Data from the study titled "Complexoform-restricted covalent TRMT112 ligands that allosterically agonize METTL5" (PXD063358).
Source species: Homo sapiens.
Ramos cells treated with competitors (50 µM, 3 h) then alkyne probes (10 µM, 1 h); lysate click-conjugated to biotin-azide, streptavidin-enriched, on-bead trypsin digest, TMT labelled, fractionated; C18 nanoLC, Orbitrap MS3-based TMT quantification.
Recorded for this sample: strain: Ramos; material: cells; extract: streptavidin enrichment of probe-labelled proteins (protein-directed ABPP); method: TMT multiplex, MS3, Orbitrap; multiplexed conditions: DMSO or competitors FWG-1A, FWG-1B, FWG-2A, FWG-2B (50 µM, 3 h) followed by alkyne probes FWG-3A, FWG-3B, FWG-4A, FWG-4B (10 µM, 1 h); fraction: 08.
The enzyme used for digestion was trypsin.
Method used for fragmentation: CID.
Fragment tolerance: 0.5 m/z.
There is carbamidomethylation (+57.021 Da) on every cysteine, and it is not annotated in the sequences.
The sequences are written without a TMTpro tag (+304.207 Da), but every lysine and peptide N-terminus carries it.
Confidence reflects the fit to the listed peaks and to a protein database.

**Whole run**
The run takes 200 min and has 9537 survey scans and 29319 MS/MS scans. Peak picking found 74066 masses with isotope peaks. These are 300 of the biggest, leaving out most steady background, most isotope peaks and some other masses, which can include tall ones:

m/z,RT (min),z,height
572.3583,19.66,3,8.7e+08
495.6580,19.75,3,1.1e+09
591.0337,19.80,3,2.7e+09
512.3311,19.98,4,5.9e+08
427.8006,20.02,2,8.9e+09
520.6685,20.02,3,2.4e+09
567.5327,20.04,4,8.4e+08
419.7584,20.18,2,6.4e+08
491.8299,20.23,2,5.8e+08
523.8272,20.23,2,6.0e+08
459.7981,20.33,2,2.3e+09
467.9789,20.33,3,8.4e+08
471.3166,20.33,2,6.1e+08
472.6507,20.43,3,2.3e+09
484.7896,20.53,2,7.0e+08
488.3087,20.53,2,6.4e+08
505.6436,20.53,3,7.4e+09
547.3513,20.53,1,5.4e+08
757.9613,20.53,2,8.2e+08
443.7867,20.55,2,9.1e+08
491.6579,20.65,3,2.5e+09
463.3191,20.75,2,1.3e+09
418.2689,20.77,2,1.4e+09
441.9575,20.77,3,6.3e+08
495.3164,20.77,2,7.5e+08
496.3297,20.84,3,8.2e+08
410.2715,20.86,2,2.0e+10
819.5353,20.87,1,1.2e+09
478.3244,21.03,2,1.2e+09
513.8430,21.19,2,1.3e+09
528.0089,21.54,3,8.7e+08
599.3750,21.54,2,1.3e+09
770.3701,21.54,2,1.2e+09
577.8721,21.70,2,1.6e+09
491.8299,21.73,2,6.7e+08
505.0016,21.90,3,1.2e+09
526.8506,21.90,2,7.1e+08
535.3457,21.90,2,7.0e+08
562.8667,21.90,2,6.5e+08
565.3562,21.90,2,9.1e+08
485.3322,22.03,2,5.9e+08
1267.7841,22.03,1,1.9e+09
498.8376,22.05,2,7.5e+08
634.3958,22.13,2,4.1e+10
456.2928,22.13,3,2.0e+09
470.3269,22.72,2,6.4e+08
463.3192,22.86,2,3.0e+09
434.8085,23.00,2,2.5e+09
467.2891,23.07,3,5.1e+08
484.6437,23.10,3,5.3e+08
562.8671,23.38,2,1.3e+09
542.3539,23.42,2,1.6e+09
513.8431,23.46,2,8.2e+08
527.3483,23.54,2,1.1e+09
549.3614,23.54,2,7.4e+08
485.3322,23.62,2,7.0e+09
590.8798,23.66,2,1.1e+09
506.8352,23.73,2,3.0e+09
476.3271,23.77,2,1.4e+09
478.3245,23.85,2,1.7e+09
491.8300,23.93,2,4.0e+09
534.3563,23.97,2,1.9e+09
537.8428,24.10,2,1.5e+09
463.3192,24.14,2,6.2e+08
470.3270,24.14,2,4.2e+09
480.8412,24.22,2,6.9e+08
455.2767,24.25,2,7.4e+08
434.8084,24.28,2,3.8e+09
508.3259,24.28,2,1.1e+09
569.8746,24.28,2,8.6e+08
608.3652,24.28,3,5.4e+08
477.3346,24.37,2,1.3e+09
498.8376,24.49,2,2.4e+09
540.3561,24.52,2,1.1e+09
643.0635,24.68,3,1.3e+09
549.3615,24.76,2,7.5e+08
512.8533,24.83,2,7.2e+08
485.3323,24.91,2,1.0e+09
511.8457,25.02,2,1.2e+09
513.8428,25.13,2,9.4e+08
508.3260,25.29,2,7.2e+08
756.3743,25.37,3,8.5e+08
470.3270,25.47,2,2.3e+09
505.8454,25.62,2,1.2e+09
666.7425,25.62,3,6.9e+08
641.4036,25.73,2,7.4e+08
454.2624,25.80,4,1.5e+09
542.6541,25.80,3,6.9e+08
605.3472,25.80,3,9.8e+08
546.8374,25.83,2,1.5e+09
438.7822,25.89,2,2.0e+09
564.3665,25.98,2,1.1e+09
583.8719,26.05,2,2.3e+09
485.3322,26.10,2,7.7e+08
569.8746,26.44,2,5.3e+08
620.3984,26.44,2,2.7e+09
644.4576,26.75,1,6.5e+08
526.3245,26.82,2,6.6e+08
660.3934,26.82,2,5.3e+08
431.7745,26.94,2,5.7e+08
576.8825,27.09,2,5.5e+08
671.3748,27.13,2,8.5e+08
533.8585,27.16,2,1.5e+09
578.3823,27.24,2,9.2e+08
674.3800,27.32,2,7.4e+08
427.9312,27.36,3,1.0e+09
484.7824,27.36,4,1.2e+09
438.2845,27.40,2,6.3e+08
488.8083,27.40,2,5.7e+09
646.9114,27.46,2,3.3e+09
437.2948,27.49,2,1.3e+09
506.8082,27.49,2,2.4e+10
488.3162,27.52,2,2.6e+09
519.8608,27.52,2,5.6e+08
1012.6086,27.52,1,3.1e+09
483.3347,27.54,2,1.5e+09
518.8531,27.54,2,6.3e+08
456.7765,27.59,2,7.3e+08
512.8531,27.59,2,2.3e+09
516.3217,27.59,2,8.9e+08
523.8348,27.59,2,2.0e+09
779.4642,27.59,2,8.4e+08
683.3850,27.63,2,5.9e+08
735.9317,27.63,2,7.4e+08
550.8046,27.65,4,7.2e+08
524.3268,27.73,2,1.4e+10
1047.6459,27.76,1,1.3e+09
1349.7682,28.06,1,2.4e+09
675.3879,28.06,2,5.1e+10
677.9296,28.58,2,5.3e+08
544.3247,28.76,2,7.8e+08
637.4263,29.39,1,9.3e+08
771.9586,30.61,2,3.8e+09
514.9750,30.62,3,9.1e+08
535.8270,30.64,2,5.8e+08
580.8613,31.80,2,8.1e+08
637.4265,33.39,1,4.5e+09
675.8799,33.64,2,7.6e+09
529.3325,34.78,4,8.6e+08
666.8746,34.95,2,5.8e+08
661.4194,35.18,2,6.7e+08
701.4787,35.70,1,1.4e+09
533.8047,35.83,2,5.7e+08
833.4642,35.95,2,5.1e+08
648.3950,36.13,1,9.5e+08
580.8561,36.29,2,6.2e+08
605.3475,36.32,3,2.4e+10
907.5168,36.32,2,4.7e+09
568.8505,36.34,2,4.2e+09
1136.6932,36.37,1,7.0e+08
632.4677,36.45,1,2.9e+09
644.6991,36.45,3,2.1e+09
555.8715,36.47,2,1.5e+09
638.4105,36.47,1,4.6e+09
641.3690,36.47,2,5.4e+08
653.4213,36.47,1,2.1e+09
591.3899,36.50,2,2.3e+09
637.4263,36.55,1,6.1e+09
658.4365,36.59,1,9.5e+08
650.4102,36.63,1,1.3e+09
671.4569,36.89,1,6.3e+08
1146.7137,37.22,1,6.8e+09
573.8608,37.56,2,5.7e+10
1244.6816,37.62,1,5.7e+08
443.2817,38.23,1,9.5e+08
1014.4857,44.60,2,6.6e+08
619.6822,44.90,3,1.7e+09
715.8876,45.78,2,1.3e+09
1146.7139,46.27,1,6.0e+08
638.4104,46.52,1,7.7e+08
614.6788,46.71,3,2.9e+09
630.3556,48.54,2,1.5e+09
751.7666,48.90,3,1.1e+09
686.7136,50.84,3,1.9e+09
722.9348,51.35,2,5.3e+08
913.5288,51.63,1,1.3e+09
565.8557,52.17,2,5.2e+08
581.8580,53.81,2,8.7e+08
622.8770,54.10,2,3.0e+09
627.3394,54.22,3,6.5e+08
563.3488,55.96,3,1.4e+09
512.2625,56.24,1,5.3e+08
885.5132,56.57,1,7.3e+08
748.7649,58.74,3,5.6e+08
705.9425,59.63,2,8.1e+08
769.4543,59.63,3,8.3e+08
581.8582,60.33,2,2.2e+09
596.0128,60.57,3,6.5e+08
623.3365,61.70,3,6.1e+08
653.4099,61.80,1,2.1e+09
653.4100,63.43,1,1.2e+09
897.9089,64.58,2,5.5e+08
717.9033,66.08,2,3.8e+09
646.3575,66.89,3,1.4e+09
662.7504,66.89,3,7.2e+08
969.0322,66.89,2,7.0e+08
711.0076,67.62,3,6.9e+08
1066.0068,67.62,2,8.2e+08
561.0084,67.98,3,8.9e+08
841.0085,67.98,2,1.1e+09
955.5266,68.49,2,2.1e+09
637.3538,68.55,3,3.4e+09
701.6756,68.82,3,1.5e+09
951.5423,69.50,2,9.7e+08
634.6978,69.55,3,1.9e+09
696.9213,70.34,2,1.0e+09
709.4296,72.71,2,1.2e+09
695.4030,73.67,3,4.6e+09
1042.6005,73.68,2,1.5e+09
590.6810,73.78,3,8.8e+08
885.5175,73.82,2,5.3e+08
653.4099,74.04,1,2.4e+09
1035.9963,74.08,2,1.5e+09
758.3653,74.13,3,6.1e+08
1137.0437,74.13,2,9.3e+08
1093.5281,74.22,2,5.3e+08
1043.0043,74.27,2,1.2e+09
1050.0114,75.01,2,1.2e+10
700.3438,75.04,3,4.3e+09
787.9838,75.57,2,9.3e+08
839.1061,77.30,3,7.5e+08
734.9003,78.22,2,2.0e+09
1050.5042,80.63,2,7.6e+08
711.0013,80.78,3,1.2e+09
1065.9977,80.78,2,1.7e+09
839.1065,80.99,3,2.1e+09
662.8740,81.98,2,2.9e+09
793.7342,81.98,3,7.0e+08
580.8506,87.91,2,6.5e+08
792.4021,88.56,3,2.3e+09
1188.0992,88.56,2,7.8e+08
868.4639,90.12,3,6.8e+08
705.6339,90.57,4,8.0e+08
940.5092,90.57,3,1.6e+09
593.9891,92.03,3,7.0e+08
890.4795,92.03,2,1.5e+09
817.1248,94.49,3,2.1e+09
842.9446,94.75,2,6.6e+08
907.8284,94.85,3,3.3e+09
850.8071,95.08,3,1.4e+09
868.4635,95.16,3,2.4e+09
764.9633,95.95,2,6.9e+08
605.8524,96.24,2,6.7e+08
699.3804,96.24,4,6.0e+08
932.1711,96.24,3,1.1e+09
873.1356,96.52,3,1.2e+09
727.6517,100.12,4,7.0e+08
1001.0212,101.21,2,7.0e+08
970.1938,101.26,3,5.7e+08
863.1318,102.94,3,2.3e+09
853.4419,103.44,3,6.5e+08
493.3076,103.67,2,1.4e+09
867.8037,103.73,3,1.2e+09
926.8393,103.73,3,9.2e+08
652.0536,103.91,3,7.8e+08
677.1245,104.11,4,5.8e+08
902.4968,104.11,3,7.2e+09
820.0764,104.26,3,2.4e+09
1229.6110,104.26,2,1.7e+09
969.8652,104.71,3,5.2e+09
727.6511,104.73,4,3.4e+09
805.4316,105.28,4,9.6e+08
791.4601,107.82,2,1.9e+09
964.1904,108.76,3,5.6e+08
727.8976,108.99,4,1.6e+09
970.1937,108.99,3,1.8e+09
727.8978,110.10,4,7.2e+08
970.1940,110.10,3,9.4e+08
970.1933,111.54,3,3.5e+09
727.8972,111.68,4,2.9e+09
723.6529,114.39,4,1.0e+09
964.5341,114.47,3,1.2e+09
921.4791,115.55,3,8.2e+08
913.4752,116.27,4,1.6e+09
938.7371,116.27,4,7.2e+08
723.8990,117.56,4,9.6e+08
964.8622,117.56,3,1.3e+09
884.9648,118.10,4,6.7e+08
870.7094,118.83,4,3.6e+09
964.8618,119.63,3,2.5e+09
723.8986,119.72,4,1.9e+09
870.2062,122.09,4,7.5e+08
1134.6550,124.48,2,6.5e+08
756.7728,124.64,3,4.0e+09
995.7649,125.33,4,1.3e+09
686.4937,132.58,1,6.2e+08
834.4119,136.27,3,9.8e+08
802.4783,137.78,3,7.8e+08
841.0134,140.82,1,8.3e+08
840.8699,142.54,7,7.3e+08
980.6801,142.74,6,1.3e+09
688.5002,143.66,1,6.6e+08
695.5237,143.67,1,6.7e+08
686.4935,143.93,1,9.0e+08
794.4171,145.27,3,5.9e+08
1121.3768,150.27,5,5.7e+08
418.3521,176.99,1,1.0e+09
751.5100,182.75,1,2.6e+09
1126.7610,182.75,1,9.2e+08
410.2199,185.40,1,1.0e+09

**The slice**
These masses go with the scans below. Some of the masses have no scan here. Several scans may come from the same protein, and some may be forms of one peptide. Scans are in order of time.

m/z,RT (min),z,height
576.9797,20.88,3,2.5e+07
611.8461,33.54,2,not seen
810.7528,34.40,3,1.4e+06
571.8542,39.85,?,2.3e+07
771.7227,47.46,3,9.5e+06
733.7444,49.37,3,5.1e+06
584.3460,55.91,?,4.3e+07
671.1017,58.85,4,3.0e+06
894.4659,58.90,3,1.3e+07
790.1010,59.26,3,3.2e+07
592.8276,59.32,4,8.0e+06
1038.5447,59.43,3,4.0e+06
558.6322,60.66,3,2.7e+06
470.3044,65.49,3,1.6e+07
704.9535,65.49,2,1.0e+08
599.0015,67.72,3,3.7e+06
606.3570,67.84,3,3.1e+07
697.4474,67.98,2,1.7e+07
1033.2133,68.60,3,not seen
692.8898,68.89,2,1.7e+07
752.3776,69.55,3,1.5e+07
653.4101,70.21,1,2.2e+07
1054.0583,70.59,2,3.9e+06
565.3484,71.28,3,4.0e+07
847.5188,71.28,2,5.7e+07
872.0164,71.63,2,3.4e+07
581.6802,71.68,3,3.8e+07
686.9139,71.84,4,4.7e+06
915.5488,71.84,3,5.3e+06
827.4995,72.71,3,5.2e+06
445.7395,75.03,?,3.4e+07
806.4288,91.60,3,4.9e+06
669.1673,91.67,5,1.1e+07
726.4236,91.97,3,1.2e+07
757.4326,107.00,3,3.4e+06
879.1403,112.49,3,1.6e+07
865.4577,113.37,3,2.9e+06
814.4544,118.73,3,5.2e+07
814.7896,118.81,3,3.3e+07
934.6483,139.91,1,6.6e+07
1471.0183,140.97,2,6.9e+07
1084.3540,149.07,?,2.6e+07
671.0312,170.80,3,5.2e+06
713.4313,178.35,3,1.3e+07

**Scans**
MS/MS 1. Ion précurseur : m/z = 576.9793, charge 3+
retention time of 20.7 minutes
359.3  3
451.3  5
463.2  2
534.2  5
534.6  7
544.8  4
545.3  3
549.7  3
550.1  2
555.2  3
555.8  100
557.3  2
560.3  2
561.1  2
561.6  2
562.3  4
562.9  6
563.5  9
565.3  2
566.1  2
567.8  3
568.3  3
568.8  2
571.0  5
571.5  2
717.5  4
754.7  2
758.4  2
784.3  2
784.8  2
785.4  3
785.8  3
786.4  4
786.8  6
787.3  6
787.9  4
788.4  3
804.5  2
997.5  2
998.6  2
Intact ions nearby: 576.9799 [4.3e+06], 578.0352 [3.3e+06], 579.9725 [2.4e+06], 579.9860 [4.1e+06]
Sequence: VM(+15.99)M(+15.99)NLSHEK
Estimated confidence: 0.90
Source protein: Tyrosine-protein kinase BTK (BTK, Q06187)
Peak labels: 359.3 = y3(2+) | 451.3 = y1 | 562.3 = y2-18 | 563.5 = y2-17 | 717.5 = y3 | 804.5 = y4

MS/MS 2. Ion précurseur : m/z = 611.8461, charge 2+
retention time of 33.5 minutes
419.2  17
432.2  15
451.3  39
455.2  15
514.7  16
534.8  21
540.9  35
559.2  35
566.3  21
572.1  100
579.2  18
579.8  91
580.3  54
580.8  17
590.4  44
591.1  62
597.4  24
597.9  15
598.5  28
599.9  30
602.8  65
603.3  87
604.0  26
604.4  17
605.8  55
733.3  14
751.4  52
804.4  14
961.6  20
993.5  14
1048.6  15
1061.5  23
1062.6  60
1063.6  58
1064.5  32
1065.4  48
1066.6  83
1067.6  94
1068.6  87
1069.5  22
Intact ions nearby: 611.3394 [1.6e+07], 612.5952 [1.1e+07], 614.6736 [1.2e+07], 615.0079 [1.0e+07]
Sequence: NANFPLSR
Estimated confidence: 0.90
Source protein: Transmembrane protein 131-like (TMEM131L, A2VDJ0)
Peak labels: 419.2 = b1 | 455.2 = y4-17 | 602.8 = precursor-18(2+) | 733.3 = y6 or b4-18 | 751.4 = b4 | 804.4 = y7 | 961.6 = b6 | 1048.6 = b7

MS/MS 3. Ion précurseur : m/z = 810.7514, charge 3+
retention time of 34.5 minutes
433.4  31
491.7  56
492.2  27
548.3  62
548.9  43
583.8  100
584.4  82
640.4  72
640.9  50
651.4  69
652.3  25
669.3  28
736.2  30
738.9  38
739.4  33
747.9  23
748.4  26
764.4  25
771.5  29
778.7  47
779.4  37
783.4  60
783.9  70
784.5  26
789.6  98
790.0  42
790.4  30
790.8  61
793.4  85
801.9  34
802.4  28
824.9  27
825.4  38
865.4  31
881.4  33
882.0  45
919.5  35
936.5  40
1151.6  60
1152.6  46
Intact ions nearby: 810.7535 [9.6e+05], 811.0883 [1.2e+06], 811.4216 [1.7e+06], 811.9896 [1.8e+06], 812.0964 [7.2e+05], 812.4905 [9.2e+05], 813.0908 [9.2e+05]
Sequence: GPGQGSGHLAIGSAATLGSGGM(+15.99)AR
Estimated confidence: 0.90
Source protein: Arf-GAP with coiled-coil, ANK repeat and PH domain-containing protein 1 (ACAP1, Q15027)
Peak labels: 491.7 = b8(2+) | 583.8 = b10(2+) | 640.4 = b11(2+) | 651.4 = y7 | 652.3 = y7 13C | 669.3 = b12(2+) | 748.4 = b14(2+) | 764.4 = y8 | 771.5 = b6-17 | 783.4 = b15(2+) | 793.4 = y17(2+) | 824.9 = b16-18(2+) | 865.4 = y9 | 919.5 = b18(2+) or y10-17 | 936.5 = y10 | 1151.6 = y13 | 1152.6 = y13 13C

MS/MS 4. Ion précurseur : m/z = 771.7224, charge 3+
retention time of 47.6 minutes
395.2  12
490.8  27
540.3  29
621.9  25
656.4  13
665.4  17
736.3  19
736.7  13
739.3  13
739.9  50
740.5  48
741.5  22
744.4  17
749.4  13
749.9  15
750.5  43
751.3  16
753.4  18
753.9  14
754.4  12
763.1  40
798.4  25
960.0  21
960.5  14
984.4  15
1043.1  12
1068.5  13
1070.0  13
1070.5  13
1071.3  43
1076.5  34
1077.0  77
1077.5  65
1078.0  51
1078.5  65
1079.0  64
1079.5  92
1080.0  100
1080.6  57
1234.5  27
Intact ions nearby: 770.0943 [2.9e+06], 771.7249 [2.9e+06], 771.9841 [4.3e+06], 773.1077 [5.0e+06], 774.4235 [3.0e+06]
Sequence: NKEVYSWGCGEYGR
Estimated confidence: 0.99
Source protein: Serine/threonine-protein kinase Nek9 (NEK9, Q8TD19)
Peak labels: 395.2 = y3 | 490.8 = b3(2+) | 540.3 = b4(2+) | 621.9 = b5(2+) | 665.4 = b6(2+) | 749.4 = b7-18(2+) | 798.4 = y7 | 960.0 = b11(2+) | 984.4 = y8 | 1070.5 = b13(2+) | 1071.3 = y9 | 1079.5 = b4 | 1234.5 = y10

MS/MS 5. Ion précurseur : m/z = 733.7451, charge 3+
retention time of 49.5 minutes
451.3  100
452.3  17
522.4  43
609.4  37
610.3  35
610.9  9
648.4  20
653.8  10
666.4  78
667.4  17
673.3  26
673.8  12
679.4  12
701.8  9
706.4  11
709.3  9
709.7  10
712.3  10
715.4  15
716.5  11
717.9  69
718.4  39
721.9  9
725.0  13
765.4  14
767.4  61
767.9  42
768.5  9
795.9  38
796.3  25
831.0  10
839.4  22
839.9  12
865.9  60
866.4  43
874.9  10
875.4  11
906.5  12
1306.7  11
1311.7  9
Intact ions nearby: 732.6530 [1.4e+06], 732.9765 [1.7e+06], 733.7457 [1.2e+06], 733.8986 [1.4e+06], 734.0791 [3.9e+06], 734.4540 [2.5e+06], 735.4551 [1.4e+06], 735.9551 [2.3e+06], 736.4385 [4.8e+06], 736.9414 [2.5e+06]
Sequence: STSVNLNQASGAVGSAK
Estimated confidence: 0.99
Source protein: HEAT repeat-containing protein 5B (HEATR5B, Q9P2D3)
Peak labels: 451.3 = y1 | 452.3 = y1 13C | 522.4 = y2 | 609.4 = y3 | 648.4 = y4-18 | 653.8 = b10(2+) | 666.4 = y4 | 667.4 = y4 13C | 679.4 = b4 | 717.9 = b12(2+) | 765.4 = y5 | 767.4 = b13(2+) | 795.9 = b14(2+) | 839.4 = b15(2+) | 865.9 = b16-18(2+) | 874.9 = b16(2+) | 906.5 = b6 | 1306.7 = b10

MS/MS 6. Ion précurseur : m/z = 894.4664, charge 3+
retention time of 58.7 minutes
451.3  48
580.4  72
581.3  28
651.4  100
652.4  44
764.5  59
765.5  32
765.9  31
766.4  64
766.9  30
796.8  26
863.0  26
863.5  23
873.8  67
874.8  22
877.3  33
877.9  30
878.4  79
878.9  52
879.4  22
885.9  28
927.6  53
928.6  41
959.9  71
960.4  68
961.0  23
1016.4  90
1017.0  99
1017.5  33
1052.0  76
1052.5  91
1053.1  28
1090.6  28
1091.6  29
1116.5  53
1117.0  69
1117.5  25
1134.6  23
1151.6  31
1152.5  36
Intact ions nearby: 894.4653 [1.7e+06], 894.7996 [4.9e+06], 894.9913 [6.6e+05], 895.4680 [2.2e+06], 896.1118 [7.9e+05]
Sequence: HYVVCSTPQSQYYLAEK
Estimated confidence: 0.90
Source protein: Tyrosine-protein kinase BTK (BTK, Q06187)
Peak labels: 451.3 = y1 | 580.4 = y2 | 581.3 = y2 13C | 651.4 = y3 | 652.4 = y3 13C | 764.5 = y4 | 765.5 = y4 13C | 766.4 = y10(2+) | 796.8 = b11(2+) | 878.4 = b12(2+) | 927.6 = y5 | 959.9 = b13(2+) | 1016.4 = b14(2+) | 1052.0 = b15(2+) | 1090.6 = y6 | 1116.5 = b16(2+) | 1134.6 = b7-17 | 1151.6 = b7

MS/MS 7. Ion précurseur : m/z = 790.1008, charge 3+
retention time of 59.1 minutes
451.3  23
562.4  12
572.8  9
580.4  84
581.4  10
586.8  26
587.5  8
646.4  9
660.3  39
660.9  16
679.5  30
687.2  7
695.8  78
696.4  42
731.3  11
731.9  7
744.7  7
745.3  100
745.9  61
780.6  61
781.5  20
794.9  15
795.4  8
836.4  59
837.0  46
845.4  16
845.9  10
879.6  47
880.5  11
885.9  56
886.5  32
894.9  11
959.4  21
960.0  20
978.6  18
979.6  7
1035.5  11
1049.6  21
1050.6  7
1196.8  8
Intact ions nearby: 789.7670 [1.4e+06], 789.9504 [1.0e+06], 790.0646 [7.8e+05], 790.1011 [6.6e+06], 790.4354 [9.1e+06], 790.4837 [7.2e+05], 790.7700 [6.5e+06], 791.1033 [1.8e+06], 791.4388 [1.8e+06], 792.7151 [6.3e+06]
Sequence: QVCAGNTHFAVVTVEK
Estimated confidence: 0.99
Source protein: Serine/threonine-protein kinase Nek9 (NEK9, Q8TD19)
Peak labels: 451.3 = y1 | 562.4 = y2-18 | 580.4 = y2 | 581.4 = y2 13C | 586.8 = b8(2+) | 646.4 = y15(3+) | 660.3 = b9(2+) | 679.5 = y3 | 695.8 = b10(2+) | 745.3 = b11(2+) | 780.6 = y4 | 781.5 = y4 13C | 795.4 = b12(2+) | 836.4 = b13-18(2+) | 845.4 = b13(2+) | 879.6 = y5 | 880.5 = y5 13C | 885.9 = b14-18(2+) | 894.9 = b14(2+) | 959.4 = b15(2+) or y15-18(2+) | 978.6 = y6 | 979.6 = y6 13C | 1035.5 = b7 | 1049.6 = y7 | 1050.6 = y7 13C | 1196.8 = y8

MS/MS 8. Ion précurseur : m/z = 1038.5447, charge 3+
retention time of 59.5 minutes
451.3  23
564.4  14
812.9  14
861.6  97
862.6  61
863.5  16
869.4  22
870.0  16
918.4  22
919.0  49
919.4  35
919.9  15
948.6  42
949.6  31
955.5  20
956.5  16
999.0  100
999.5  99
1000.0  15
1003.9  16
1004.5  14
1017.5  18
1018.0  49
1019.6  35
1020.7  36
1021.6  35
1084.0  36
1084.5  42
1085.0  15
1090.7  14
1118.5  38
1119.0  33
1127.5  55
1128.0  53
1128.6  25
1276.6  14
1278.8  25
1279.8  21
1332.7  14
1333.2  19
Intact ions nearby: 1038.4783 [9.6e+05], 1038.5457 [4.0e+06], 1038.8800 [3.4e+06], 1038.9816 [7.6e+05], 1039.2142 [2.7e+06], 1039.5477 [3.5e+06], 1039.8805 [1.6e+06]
Sequence: SSSSSSQPEHSAM(+15.99)LVSTAASPSLIK
Estimated confidence: 0.90
Source protein: Lamina-associated polypeptide 2, isoform alpha (TMPO, P42166)
Peak labels: 451.3 = y1 | 564.4 = y2 | 812.9 = b13(2+) | 861.6 = y5 | 862.6 = y5 13C | 918.4 = b15(2+) | 948.6 = y6 | 949.6 = y6 13C | 955.5 = b7 | 1019.6 = y7 | 1084.0 = b19(2+) | 1090.7 = y8 | 1127.5 = b20(2+) | 1278.8 = y10 | 1279.8 = y10 13C | 1332.7 = b24(2+)

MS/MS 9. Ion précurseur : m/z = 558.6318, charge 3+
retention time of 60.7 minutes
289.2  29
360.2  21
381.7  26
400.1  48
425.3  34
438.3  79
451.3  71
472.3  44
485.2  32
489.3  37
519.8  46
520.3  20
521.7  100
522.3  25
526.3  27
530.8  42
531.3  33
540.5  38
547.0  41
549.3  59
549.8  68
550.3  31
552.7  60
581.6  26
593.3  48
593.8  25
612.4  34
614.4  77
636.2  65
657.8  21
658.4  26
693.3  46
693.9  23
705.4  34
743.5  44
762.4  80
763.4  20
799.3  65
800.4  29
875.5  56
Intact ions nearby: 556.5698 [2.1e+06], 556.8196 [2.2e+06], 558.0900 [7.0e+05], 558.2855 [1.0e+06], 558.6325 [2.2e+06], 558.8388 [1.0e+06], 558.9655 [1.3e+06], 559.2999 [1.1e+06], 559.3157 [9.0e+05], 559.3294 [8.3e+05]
Sequence: VSTLGLYM(+15.99)EANR
Estimated confidence: 0.99
Source protein: Translation initiation factor eIF2B subunit gamma (EIF2B3, Q9NR50)
Peak labels: 289.2 = y2 | 360.2 = y3 | 381.7 = b5(2+) | 400.1 = y6(2+) | 438.3 = b6(2+) | 485.2 = y8(2+) | 489.3 = y4 | 519.8 = b7(2+) | 552.7 = precursor-18(3+) | 593.3 = b8(2+) | 636.2 = y5 | 657.8 = b9(2+) | 693.3 = b10(2+) | 705.4 = b4 | 762.4 = b5 | 763.4 = b5 13C | 799.3 = y6 | 800.4 = y6 13C | 875.5 = b6

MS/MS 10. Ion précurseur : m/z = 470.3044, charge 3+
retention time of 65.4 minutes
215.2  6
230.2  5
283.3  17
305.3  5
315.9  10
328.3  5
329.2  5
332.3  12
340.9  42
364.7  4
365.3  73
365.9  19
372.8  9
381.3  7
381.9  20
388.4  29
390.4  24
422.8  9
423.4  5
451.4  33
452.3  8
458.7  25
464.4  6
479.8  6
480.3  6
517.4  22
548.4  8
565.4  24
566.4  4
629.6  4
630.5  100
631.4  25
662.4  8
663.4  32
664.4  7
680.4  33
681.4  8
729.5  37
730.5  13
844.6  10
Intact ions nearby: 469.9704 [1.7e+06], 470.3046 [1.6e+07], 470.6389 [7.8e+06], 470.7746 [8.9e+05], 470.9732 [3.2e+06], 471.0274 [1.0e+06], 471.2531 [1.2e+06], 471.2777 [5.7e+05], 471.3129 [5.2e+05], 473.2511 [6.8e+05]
Sequence: IVLVDNK
Estimated confidence: 0.99
Source protein: Immunoglobulin J chain (JCHAIN, P01591)
Peak labels: 283.3 = y2(2+) | 315.9 = b3(2+) | 340.9 = y3(2+) | 365.3 = b4(2+) | 381.3 = y4-18(2+) | 390.4 = y4(2+) or a1 | 422.8 = b5(2+) | 451.4 = y1 | 452.3 = y1 13C | 464.4 = precursor-18(3+) | 479.8 = b6(2+) | 517.4 = b2 | 548.4 = y2-17 | 565.4 = y2 | 566.4 = y2 13C | 630.5 = b3 | 631.4 = b3 13C | 662.4 = y3-18 | 663.4 = y3-17 | 664.4 = y3-17 13C | 680.4 = y3 | 681.4 = y3 13C | 729.5 = b4 | 730.5 = b4 13C | 844.6 = b5

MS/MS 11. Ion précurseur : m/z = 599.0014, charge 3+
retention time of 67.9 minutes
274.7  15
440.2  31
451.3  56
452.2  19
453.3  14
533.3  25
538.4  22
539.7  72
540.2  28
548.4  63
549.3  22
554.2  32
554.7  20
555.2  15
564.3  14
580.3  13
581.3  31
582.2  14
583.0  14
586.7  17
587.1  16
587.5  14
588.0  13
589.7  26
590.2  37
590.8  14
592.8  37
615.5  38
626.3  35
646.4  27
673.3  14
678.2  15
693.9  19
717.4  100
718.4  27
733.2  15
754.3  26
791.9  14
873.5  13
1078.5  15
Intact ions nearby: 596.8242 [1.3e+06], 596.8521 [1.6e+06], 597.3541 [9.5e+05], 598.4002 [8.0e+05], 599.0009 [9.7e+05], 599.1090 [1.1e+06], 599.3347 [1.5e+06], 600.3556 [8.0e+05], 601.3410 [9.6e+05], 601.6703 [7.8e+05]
Sequence: DILAPNLQWHAGR
Estimated confidence: 0.99
Source protein: Dynein axonemal assembly factor 5 (DNAAF5, Q86Y56)
Peak labels: 440.2 = y4 | 533.3 = b2 | 539.7 = y9(2+) | 626.3 = y5 | 646.4 = b3 | 717.4 = b4 | 718.4 = b4 13C | 754.3 = y6 | 1078.5 = y9

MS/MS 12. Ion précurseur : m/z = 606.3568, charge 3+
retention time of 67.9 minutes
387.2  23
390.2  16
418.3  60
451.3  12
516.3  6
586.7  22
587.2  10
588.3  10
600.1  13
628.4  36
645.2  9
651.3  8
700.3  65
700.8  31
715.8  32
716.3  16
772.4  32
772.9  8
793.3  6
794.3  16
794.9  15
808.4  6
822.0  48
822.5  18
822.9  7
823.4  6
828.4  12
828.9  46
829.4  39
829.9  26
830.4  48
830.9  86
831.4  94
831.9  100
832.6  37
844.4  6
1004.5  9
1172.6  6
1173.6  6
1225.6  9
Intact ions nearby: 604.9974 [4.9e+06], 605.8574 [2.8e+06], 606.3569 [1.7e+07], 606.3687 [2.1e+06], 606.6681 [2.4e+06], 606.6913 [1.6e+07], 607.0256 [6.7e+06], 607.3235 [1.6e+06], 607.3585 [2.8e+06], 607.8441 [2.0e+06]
Sequence: IPLPAGYREEIVR
Estimated confidence: 0.99
Source protein: Lanosterol synthase (LSS, P48449)
Peak labels: 387.2 = y3 | 390.2 = a1 | 418.3 = b1 | 516.3 = y4 | 587.2 = b8(2+) | 628.4 = b3 | 645.2 = y5 | 651.3 = b9(2+) | 700.3 = y12(2+) | 715.8 = b10(2+) | 772.4 = b11(2+) | 822.0 = b12(2+) | 1004.5 = y8-17

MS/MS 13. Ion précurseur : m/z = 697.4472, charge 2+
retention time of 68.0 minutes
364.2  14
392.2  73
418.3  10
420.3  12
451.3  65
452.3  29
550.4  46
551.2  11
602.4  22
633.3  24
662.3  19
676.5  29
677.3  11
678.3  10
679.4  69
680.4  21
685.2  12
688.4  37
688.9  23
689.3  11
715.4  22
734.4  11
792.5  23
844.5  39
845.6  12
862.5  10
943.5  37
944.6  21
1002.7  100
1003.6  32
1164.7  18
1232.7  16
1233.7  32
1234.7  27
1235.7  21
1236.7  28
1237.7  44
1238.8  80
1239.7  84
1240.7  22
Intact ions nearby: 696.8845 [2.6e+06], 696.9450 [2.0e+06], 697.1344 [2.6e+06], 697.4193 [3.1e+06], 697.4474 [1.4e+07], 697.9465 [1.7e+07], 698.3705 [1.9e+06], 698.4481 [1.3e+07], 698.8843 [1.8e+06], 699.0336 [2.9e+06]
Sequence: SPLLEVK
Estimated confidence: 0.80
Source protein: Kinesin-like protein KIFC1 (KIFC1, Q9BW19), if the peptide is right
Peak labels: 364.2 = a1 | 392.2 = b1 | 451.3 = y1 | 550.4 = y2 | 551.2 = y2 13C | 602.4 = b3 | 662.3 = y3-17 | 679.4 = y3 | 680.4 = y3 13C | 688.4 = precursor-18(2+) | 715.4 = b4 | 792.5 = y4 | 844.5 = b5 | 845.6 = b5 13C | 943.5 = b6 | 944.6 = b6 13C | 1002.7 = y6 | 1003.6 = y6 13C

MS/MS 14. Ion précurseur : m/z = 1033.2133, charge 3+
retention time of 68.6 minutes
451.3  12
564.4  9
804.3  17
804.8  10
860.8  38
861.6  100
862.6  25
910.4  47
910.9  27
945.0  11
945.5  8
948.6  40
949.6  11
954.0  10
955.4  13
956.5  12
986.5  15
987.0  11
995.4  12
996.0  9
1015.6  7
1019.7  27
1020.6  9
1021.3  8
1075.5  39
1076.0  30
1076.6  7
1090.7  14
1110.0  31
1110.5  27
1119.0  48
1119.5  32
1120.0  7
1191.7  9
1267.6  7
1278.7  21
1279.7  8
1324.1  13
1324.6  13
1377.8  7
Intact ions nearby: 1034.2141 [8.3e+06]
Relative to scan 8, this peptide measures about 15.99 Da lighter. The peaks in common include that scan's b7, y1, y2, y5, y6, y7, y8 and y10. Shifted by that mass, divided by the ion's charge: scan 8's b15(2+) to 910.4, b24(2+) to 1324.6.
Sequence: SSSSSSQPEHSAMLVSTAASPSLIK
Estimated confidence: 0.90
Source protein: Lamina-associated polypeptide 2, isoform alpha (TMPO, P42166)
Peak labels: 451.3 = y1 | 564.4 = y2 | 804.3 = b13(2+) | 860.8 = b14(2+) | 861.6 = y5 | 862.6 = y5 13C | 910.4 = b15(2+) | 945.0 = b16-18(2+) | 948.6 = y6 | 949.6 = y6 13C | 954.0 = b16(2+) | 955.4 = b7 | 995.4 = b17-18(2+) | 1019.7 = y7 | 1020.6 = y7 13C | 1075.5 = b19(2+) | 1090.7 = y8 | 1110.0 = b20-18(2+) | 1119.0 = b20(2+) | 1191.7 = y9 | 1267.6 = b23(2+) | 1278.7 = y10 | 1279.7 = y10 13C | 1324.6 = b24(2+) | 1377.8 = y11

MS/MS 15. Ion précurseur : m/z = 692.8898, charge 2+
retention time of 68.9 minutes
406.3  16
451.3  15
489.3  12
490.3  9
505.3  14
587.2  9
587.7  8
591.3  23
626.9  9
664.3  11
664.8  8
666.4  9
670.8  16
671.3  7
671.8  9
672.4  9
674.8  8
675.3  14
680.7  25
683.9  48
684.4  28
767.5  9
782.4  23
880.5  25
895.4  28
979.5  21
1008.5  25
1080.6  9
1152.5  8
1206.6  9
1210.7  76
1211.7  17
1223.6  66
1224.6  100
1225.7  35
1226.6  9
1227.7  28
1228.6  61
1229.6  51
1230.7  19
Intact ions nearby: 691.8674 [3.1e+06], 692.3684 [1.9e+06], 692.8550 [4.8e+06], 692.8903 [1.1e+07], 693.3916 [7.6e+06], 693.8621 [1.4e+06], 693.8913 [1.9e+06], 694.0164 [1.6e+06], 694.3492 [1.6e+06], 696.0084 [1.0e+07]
Sequence: TVYNLLSDR
Estimated confidence: 0.99
Source protein: E3 ubiquitin-protein ligase RAD18 (RAD18, Q9NS91)
Peak labels: 406.3 = b1 | 490.3 = y4 | 505.3 = b2 | 683.9 = precursor-18(2+) | 782.4 = b4 | 880.5 = y7 | 895.4 = b5 | 979.5 = y8 | 1008.5 = b6 | 1210.7 = b8 | 1211.7 = b8 13C

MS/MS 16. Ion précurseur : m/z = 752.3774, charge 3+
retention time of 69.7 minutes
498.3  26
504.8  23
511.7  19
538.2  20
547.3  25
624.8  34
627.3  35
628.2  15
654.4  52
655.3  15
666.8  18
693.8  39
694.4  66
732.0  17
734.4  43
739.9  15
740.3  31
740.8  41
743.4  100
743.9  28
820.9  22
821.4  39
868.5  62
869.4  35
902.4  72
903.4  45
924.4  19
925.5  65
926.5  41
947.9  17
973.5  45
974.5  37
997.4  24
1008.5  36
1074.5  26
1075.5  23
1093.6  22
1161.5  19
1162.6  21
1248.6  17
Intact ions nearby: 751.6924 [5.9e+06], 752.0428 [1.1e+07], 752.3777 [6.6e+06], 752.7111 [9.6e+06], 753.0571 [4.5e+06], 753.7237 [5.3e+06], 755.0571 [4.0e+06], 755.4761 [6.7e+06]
Sequence: WYVDGPASTAFQEHVSR picked at isotope +1
Estimated confidence: 0.99
Source protein: Lanosterol synthase (LSS, P48449)
Peak labels: 498.3 = y4 | 538.2 = y9(2+) | 547.3 = b7(2+) | 627.3 = y5 | 628.2 = y5 13C | 654.4 = b2 | 655.3 = b2 13C | 693.8 = y13(2+) | 868.5 = b4 | 869.4 = b4 13C | 902.4 = y7 | 903.4 = y7 13C | 925.5 = b5 | 926.5 = b5 13C | 947.9 = b14(2+) | 973.5 = y8 | 997.4 = b15(2+) | 1074.5 = y9 | 1093.6 = b7 | 1161.5 = y10 | 1162.6 = b8-18

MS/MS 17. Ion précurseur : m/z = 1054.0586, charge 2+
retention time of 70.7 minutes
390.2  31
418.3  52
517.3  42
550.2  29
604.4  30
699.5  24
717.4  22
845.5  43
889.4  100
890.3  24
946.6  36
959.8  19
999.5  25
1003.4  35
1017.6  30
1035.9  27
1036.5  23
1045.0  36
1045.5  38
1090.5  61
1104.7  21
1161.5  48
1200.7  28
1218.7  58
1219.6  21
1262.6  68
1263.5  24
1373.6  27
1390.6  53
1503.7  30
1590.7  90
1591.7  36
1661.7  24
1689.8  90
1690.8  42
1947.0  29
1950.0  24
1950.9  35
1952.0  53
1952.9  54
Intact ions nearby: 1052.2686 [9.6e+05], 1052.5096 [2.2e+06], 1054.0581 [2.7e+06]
Sequence: IVSLQTASNPIECSQR
Estimated confidence: 0.99
Source protein: Nuclear factor of activated T-cells, cytoplasmic 2 (NFATC2, Q13469)
Peak labels: 390.2 = y3 | 418.3 = b1 | 517.3 = b2 | 550.2 = y4 | 604.4 = b3 | 699.5 = b4-18 | 717.4 = b4 | 845.5 = b5 | 889.4 = y7 | 890.3 = y7 13C | 946.6 = b6 | 999.5 = b7-18 | 1003.4 = y8 | 1017.6 = b7 | 1045.5 = precursor-18(2+) | 1090.5 = y9 | 1104.7 = b8 | 1161.5 = y10 | 1200.7 = b9-18 | 1218.7 = b9 | 1219.6 = b9 13C | 1262.6 = y11 | 1263.5 = y11 13C | 1373.6 = y12-17 | 1390.6 = y12 | 1503.7 = y13 | 1590.7 = y14 | 1591.7 = y14 13C | 1689.8 = y15 | 1690.8 = y15 13C

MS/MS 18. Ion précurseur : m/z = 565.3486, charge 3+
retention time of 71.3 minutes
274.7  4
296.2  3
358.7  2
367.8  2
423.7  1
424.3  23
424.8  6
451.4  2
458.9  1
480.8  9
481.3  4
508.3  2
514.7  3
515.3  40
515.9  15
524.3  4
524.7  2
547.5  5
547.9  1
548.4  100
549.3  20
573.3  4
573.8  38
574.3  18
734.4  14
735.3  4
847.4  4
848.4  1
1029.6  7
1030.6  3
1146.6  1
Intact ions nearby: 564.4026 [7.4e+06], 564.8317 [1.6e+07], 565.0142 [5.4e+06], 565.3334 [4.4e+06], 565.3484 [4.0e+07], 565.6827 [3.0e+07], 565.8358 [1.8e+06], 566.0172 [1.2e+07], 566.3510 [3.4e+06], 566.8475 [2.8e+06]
Sequence: EATQILSVPK
Estimated confidence: 0.99
Source protein: Lamina-associated polypeptide 2, isoform alpha (TMPO, P42166)
Peak labels: 274.7 = y2(2+) | 424.3 = y5(2+) or b5(2+) | 451.4 = y1 | 480.8 = b6(2+) or y6(2+) | 515.3 = b7-18(2+) | 524.3 = b7(2+) | 548.4 = y2 | 549.3 = y2 13C | 573.8 = b8(2+) | 734.4 = b4 or y4 | 1029.6 = b7-18 | 1146.6 = b8

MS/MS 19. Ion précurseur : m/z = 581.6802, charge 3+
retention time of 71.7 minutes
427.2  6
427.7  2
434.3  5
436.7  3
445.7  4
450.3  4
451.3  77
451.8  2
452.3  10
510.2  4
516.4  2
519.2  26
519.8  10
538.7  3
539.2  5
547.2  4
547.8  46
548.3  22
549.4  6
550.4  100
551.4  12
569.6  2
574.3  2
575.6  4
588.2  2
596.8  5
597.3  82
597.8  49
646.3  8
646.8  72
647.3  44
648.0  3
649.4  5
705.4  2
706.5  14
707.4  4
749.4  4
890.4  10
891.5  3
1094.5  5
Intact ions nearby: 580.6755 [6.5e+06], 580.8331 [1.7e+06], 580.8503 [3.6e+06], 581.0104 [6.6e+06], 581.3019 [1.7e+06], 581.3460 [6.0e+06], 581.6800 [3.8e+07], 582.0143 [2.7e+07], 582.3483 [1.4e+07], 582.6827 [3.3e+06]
Sequence: ELGTGQFGVVK
Estimated confidence: 0.99
Source protein: Tyrosine-protein kinase BTK (BTK, Q06187)
Peak labels: 427.2 = y5(2+) | 436.7 = b6-18(2+) | 445.7 = b6(2+) | 451.3 = y1 | 510.2 = b7-18(2+) | 519.2 = b7(2+) or a2 | 538.7 = b8-18(2+) | 547.8 = b8(2+) | 550.4 = y2 | 551.4 = y2 13C | 597.3 = b9(2+) | 646.8 = b10(2+) | 649.4 = y3 | 705.4 = b4 | 706.5 = y4 | 707.4 = y4 13C | 890.4 = b6 | 891.5 = b6 13C | 1094.5 = b8

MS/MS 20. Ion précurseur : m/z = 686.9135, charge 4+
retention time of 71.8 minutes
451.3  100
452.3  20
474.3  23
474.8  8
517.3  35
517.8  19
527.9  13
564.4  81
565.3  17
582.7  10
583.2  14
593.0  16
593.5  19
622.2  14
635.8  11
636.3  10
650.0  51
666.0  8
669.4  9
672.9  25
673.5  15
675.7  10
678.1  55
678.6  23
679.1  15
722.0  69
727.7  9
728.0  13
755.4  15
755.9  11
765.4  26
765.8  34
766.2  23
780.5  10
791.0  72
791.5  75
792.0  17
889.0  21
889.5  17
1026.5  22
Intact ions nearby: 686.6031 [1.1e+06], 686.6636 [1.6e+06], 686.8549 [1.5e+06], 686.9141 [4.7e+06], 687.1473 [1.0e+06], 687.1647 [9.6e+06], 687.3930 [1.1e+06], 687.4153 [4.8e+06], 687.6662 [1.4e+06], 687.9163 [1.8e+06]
Sequence: KPLPPEPAAAPVSTSELK
Estimated confidence: 0.99
Source protein: Tyrosine-protein kinase BTK (BTK, Q06187)
Peak labels: 451.3 = y1 | 452.3 = y1 13C | 474.3 = b3(2+) | 564.4 = y2 | 565.3 = y2 13C | 635.8 = b6(2+) | 755.4 = b9(2+) | 780.5 = y4 | 791.5 = b10(2+) | 889.0 = b12(2+)

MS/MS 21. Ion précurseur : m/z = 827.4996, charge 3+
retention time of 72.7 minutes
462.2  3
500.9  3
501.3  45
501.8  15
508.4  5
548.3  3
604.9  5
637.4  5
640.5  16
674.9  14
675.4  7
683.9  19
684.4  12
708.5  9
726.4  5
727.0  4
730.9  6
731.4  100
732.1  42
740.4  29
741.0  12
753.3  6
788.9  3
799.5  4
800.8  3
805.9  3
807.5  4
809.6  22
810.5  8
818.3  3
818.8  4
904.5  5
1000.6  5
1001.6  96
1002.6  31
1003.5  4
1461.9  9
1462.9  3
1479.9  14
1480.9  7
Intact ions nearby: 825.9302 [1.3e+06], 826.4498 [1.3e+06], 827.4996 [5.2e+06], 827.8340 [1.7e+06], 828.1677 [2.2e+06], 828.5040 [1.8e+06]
Sequence: KADTALASIPPVAEGK
Estimated confidence: 0.99
Source protein: OTU domain-containing protein 4 (OTUD4, Q01804)
Peak labels: 462.2 = b3(2+) | 501.3 = y7(2+) | 508.4 = y2 | 548.3 = b5(2+) | 604.9 = b6(2+) | 637.4 = y3 | 640.5 = b7(2+) | 674.9 = b8-18(2+) | 683.9 = b8(2+) | 708.5 = y4 | 731.4 = b9-18(2+) | 740.4 = b9(2+) | 788.9 = b10(2+) | 807.5 = y5 | 904.5 = y6 | 1001.6 = y7 | 1002.6 = y7 13C | 1461.9 = b9-18 | 1479.9 = b9 | 1480.9 = b9 13C

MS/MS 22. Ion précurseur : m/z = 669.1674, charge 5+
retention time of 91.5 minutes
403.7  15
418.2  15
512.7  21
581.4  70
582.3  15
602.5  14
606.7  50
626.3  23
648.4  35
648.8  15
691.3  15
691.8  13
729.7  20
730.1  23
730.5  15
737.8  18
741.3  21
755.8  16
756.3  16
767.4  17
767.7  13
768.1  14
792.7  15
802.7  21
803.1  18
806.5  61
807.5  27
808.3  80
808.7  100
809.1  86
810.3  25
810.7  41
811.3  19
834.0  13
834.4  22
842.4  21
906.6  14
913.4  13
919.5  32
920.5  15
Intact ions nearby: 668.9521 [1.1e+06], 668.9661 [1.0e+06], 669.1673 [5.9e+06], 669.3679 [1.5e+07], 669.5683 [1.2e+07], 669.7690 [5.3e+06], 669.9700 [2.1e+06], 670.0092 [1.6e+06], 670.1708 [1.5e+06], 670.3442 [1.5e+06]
Sequence: IYPQIPDHLKEPFLEATDNSHLR
Estimated confidence: 0.99
Source protein: Squalene monooxygenase (SQLE, Q14534)
Peak labels: 418.2 = b1 | 581.4 = b2 | 582.3 = b2 13C | 626.3 = y5 | 741.3 = y6 | 806.5 = b4 | 807.5 = b4 13C | 808.7 = y18(3+) | 810.7 = b15(3+) | 842.4 = y7 | 913.4 = y8 | 919.5 = b5 | 920.5 = b5 13C

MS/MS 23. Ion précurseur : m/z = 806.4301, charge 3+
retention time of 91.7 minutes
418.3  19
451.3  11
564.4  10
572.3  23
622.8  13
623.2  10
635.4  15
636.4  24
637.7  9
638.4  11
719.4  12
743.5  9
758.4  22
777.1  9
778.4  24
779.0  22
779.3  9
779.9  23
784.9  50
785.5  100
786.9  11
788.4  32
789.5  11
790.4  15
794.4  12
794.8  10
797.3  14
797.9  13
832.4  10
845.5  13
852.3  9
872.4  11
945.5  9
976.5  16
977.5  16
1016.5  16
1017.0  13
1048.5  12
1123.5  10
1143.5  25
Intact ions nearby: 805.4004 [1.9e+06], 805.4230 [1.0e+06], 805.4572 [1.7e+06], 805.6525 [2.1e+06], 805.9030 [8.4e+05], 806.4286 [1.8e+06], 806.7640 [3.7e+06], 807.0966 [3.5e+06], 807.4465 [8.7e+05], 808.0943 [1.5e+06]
Sequence: IPGM(+15.99)LIIDTPGHESFSNLR
Estimated confidence: 0.95
Source protein: Eukaryotic translation initiation factor 5B (EIF5B, O60841)
Peak labels: 418.3 = b1 | 572.3 = b3 or y10(2+) | 622.8 = y11(2+) | 636.4 = y5 | 719.4 = b4 | 832.4 = b5 | 852.3 = y7 | 945.5 = b6 | 1143.5 = y10

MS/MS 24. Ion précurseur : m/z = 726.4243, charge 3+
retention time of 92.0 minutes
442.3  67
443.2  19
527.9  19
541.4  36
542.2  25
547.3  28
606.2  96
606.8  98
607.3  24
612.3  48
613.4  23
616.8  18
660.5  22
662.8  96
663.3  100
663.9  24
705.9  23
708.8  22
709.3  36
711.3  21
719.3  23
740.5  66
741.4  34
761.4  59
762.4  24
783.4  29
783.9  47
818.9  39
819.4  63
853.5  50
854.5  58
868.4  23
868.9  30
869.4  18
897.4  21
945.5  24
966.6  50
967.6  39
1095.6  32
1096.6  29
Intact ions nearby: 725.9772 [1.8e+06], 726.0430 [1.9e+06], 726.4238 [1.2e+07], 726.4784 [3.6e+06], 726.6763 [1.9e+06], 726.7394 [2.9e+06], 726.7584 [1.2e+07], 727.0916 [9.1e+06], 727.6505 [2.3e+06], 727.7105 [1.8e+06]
Sequence: IEITPSHELIQAVGPLR
Estimated confidence: 0.99
Source protein: Nuclear factor of activated T-cells, cytoplasmic 2 (NFATC2, Q13469)
Peak labels: 442.3 = y4 | 443.2 = y4 13C | 541.4 = y5 | 547.3 = b2 | 606.8 = b8(2+) | 612.3 = y6 | 613.4 = y6 13C | 616.8 = y11(2+) | 660.5 = y12(2+) or b3 | 663.3 = b9(2+) | 709.3 = y13(2+) | 719.3 = b10(2+) | 740.5 = y7 | 741.4 = y7 13C | 761.4 = b4 | 762.4 = b4 13C | 783.9 = b11(2+) | 819.4 = b12(2+) | 853.5 = y8 | 868.9 = b13(2+) | 897.4 = b14(2+) | 945.5 = b6 or b15(2+) | 966.6 = y9 | 967.6 = y9 13C | 1095.6 = y10 | 1096.6 = y10 13C

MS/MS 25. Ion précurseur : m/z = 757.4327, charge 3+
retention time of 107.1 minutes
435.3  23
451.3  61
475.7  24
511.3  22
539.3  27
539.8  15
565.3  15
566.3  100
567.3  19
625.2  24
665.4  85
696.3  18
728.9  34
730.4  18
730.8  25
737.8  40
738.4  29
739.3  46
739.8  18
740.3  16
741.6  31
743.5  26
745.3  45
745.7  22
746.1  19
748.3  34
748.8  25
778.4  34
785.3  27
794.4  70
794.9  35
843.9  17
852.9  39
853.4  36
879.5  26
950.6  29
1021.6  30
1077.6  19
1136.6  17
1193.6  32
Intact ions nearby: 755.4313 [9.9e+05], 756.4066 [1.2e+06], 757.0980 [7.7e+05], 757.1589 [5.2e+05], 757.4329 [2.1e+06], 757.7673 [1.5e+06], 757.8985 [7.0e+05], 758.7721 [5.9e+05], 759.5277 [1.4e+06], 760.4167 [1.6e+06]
Sequence: VAFGSLAAN(+0.98)GPTTLVDK
Estimated confidence: 0.98
Source protein: Nuclear pore complex protein Nup50 (NUP50, Q9UKX7)
Peak labels: 451.3 = y1 | 475.7 = b7(2+) | 511.3 = b8(2+) | 539.3 = y7(2+) | 566.3 = y2 | 567.3 = y2 13C | 625.2 = y9(2+) | 665.4 = y3 | 696.3 = y11(2+) or b12(2+) | 737.8 = b13-18(2+) | 778.4 = y4 | 794.4 = b14-18(2+) | 843.9 = b15-18(2+) | 852.9 = b15(2+) | 879.5 = y5 or b6 | 950.6 = b7 | 1021.6 = b8 | 1077.6 = y7 | 1136.6 = b9 | 1193.6 = b10

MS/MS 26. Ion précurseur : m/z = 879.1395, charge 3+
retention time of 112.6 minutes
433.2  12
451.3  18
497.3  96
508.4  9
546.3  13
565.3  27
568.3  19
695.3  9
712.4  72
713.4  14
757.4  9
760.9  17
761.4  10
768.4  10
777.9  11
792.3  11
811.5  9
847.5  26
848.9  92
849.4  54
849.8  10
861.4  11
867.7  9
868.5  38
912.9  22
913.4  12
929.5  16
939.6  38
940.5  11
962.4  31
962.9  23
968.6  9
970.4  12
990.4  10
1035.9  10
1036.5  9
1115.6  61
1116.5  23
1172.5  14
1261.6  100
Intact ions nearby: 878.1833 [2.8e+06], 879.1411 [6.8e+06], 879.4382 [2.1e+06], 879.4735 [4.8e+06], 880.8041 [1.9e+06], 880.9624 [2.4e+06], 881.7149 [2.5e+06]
Sequence: QLPNGDWPQENIAGVFNK
Estimated confidence: 0.99
Source protein: Lanosterol synthase (LSS, P48449)
Peak labels: 433.2 = b1 | 451.3 = y1 | 546.3 = b2 | 565.3 = y2 | 712.4 = y3 | 713.4 = y3 13C | 757.4 = b4 | 760.9 = y11(2+) | 792.3 = b11(2+) | 811.5 = y4 | 848.9 = b12(2+) | 868.5 = y5 | 912.9 = b14(2+) | 929.5 = b6 | 939.6 = y6 | 940.5 = y6 13C | 962.4 = b15(2+) | 1035.9 = b16(2+) | 1115.6 = b7 | 1116.5 = b7 13C

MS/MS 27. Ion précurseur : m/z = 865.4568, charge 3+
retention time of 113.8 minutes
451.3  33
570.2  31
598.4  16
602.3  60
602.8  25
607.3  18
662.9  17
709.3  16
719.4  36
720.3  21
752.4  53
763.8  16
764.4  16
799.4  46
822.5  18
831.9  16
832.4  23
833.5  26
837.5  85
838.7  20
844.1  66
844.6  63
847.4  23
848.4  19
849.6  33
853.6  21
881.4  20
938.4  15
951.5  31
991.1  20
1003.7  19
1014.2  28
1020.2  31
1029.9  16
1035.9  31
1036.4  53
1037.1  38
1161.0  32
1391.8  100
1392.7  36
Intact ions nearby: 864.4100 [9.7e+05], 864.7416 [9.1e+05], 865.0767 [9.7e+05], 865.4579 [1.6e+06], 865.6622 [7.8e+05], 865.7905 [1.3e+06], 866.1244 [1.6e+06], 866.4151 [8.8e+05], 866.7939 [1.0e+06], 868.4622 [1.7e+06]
Sequence: ASVM(+15.99)LEHDPQYAVILAFDVR
Estimated confidence: 0.99
Source protein: Eukaryotic translation initiation factor 5B (EIF5B, O60841)
Peak labels: 602.3 = b8(2+) | 607.3 = y5 | 709.3 = b4 | 822.5 = b5 or y14(2+) | 832.4 = b12(2+) | 833.5 = y7 | 881.4 = b13(2+) | 938.4 = b14(2+) | 951.5 = b6 | 1003.7 = y9 | 1029.9 = b16(2+) | 1161.0 = b18(2+) | 1391.8 = y12 | 1392.7 = y12 13C

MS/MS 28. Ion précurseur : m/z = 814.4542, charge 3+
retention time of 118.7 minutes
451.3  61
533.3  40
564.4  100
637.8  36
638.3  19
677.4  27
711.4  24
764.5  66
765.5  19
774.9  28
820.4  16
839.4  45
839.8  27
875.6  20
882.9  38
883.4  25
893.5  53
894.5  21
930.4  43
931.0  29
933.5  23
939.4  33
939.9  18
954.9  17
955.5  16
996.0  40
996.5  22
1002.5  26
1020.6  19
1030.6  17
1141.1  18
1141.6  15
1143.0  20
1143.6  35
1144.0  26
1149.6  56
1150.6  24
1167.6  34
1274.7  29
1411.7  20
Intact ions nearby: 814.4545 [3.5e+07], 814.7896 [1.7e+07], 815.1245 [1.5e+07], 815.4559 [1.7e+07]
Sequence: IDASELSFPFHESILK
Estimated confidence: 0.99
Source protein: Lamina-associated polypeptide 2, isoform alpha (TMPO, P42166)
Peak labels: 451.3 = y1 | 533.3 = b2 | 564.4 = y2 | 637.8 = y8(2+) | 677.4 = y3 | 711.4 = y9(2+) | 764.5 = y4 | 765.5 = y4 13C | 774.9 = b11(2+) | 820.4 = b5 | 839.4 = b12(2+) | 882.9 = b13(2+) | 893.5 = y5 | 894.5 = y5 13C | 930.4 = b14-18(2+) | 933.5 = b6 | 939.4 = b14(2+) | 954.9 = y14(2+) | 996.0 = b15(2+) | 1002.5 = b7-18 | 1020.6 = b7 | 1030.6 = y6 | 1149.6 = b8-18 | 1150.6 = b8-18 13C | 1167.6 = b8 | 1274.7 = y8 | 1411.7 = b10

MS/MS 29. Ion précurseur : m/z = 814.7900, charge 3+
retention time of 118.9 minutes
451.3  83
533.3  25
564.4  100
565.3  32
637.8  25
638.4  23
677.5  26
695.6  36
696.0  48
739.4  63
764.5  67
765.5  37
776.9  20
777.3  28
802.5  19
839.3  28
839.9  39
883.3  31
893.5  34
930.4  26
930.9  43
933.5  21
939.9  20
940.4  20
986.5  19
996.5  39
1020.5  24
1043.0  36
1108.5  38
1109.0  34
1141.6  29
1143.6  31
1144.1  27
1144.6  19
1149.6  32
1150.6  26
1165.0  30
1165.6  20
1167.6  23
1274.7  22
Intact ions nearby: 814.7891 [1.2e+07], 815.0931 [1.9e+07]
Sequence: IDASELSFPFHESILK picked at isotope +1
Estimated confidence: 0.99
Source protein: Lamina-associated polypeptide 2, isoform alpha (TMPO, P42166)
Peak labels: 451.3 = y1 | 533.3 = b2 | 564.4 = y2 | 565.3 = y2 13C | 637.8 = y8(2+) | 677.5 = y3 | 764.5 = y4 | 765.5 = y4 13C | 802.5 = b5-18 or y11-18(2+) | 839.9 = b12(2+) | 883.3 = b13(2+) | 893.5 = y5 | 930.4 = b14-18(2+) | 933.5 = b6 | 939.9 = b14(2+) | 996.5 = b15(2+) | 1020.5 = b7 | 1167.6 = b8 | 1274.7 = y8

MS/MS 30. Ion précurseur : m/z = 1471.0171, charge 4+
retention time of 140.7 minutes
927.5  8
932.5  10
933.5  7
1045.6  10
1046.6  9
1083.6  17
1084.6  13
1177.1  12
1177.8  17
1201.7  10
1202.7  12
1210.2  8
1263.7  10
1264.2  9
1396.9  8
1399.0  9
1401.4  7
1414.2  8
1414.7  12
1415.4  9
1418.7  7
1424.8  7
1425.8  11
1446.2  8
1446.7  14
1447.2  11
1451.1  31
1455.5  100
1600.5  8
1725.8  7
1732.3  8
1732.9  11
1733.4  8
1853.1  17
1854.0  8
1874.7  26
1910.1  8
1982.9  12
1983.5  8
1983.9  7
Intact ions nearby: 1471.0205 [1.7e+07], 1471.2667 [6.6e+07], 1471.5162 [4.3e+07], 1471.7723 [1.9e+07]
Sequence: none found

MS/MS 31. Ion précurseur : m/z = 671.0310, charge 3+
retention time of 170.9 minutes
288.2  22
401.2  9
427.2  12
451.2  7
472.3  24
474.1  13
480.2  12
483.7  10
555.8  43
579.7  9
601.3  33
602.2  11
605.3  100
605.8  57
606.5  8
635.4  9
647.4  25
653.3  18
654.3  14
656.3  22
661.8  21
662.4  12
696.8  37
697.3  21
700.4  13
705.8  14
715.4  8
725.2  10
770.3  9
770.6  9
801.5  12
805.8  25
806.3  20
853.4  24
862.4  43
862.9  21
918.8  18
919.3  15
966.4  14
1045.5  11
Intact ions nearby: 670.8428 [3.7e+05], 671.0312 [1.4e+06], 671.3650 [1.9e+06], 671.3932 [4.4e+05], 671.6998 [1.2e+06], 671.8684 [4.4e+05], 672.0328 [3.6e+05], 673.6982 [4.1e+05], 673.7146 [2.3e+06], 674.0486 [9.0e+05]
Sequence: YWAQLDETVEALLR
Estimated confidence: 0.99
Source protein: E3 ubiquitin-protein ligase BRE1B (RNF40, O75150)
Peak labels: 288.2 = y2 | 401.2 = y3 | 472.3 = y4 | 579.7 = y10(2+) | 601.3 = y5 | 602.2 = y5 13C | 605.8 = b7(2+) | 647.4 = b8-18(2+) | 656.3 = b8(2+) | 696.8 = b9-18(2+) | 697.3 = a3 | 700.4 = y6 | 705.8 = b9(2+) | 770.3 = b10(2+) | 801.5 = y7 | 805.8 = b11(2+) | 853.4 = b4 | 862.4 = b12(2+) | 918.8 = b13(2+) | 966.4 = b5 | 1045.5 = y9

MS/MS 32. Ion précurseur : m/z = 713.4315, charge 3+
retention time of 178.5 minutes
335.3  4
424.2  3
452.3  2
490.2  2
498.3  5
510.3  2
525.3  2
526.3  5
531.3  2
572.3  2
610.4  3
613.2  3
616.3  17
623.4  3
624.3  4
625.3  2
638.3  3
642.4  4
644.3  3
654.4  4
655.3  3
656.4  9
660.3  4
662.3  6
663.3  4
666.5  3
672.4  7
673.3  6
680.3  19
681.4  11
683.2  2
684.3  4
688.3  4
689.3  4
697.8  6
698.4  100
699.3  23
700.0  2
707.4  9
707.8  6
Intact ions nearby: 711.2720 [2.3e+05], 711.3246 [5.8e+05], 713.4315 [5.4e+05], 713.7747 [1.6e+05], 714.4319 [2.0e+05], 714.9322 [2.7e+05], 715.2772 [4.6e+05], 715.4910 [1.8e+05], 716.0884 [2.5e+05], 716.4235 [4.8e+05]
Sequence: no confident match

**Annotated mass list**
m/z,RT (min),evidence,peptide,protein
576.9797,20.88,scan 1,VM(+15.99)M(+15.99)NLSHEK,BTK
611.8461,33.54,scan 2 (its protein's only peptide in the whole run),NANFPLSR,TMEM131L (rests on one peptide)
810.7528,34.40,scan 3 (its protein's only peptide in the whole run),GPGQGSGHLAIGSAATLGSGGM(+15.99)AR,ACAP1 (rests on one peptide)
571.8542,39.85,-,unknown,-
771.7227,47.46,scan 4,NKEVYSWGCGEYGR,NEK9
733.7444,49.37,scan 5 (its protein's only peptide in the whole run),STSVNLNQASGAVGSAK,HEATR5B (rests on one peptide)
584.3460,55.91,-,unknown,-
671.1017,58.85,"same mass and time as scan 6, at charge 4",HYVVCSTPQSQYYLAEK,BTK
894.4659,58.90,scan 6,HYVVCSTPQSQYYLAEK,BTK
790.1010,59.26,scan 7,QVCAGNTHFAVVTVEK,NEK9
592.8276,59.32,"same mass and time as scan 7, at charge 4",QVCAGNTHFAVVTVEK,NEK9
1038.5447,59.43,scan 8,SSSSSSQPEHSAM(+15.99)LVSTAASPSLIK,TMPO
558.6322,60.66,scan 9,VSTLGLYM(+15.99)EANR,EIF2B3
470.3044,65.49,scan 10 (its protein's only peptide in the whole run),IVLVDNK,JCHAIN (rests on one peptide)
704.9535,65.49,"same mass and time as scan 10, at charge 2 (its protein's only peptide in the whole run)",IVLVDNK,JCHAIN (rests on one peptide)
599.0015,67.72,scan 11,DILAPNLQWHAGR,DNAAF5
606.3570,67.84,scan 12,IPLPAGYREEIVR,LSS
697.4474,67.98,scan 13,SPLLEVK (uncertain),"KIFC1, if the peptide is right"
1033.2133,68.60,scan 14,SSSSSSQPEHSAMLVSTAASPSLIK,TMPO
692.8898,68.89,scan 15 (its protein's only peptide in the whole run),TVYNLLSDR,RAD18 (rests on one peptide)
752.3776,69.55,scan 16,WYVDGPASTAFQEHVSR picked at isotope +1,LSS
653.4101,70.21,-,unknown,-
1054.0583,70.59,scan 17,IVSLQTASNPIECSQR,NFATC2
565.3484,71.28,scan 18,EATQILSVPK,TMPO
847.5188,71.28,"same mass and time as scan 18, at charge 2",EATQILSVPK,TMPO
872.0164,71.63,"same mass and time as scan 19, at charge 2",ELGTGQFGVVK,BTK
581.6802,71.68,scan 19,ELGTGQFGVVK,BTK
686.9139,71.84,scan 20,KPLPPEPAAAPVSTSELK,BTK
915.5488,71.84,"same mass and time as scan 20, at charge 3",KPLPPEPAAAPVSTSELK,BTK
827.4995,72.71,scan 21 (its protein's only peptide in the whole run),KADTALASIPPVAEGK,OTUD4 (rests on one peptide)
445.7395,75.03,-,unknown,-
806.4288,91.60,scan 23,IPGM(+15.99)LIIDTPGHESFSNLR,EIF5B
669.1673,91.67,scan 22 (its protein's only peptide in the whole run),IYPQIPDHLKEPFLEATDNSHLR,SQLE (rests on one peptide)
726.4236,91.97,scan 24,IEITPSHELIQAVGPLR,NFATC2
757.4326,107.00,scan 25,VAFGSLAAN(+0.98)GPTTLVDK,NUP50
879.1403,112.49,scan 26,QLPNGDWPQENIAGVFNK,LSS
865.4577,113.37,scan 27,ASVM(+15.99)LEHDPQYAVILAFDVR,EIF5B
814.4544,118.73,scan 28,IDASELSFPFHESILK,TMPO
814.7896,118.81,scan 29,IDASELSFPFHESILK picked at isotope +1,TMPO
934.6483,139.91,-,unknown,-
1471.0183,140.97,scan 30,unknown,-
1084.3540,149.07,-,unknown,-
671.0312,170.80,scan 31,YWAQLDETVEALLR,RNF40
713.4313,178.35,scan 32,unknown,-

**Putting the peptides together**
- Scans 1, 6, 19 and 20: 4 peptides of Tyrosine-protein kinase BTK (BTK, Q06187). These scans cover residues 200-217, 333-349, 407-417 and 448-456 of its 659 residues.
- Scans 4 and 7: 2 peptides of Serine/threonine-protein kinase Nek9 (NEK9, Q8TD19). These scans cover residues 373-388 and 498-511 of its 979 residues.
- Scans 8, 14, 18, 28 and 29: 3 peptides of Lamina-associated polypeptide 2, isoform alpha (TMPO, P42166). These scans cover residues 291-315, 485-500 and 526-535 of its 694 residues.
- Scans 12, 16 and 26: 3 peptides of Lanosterol synthase (LSS, P48449). These scans cover residues 117-129, 348-364 and 681-698 of its 732 residues.
- Scans 17 and 24: 2 peptides of Nuclear factor of activated T-cells, cytoplasmic 2 (NFATC2, Q13469). These scans cover residues 113-129 and 557-572 of its 925 residues.
- Scans 23 and 27: 2 peptides of Eukaryotic translation initiation factor 5B (EIF5B, O60841). These scans cover residues 695-713 and 1021-1040 of its 1220 residues.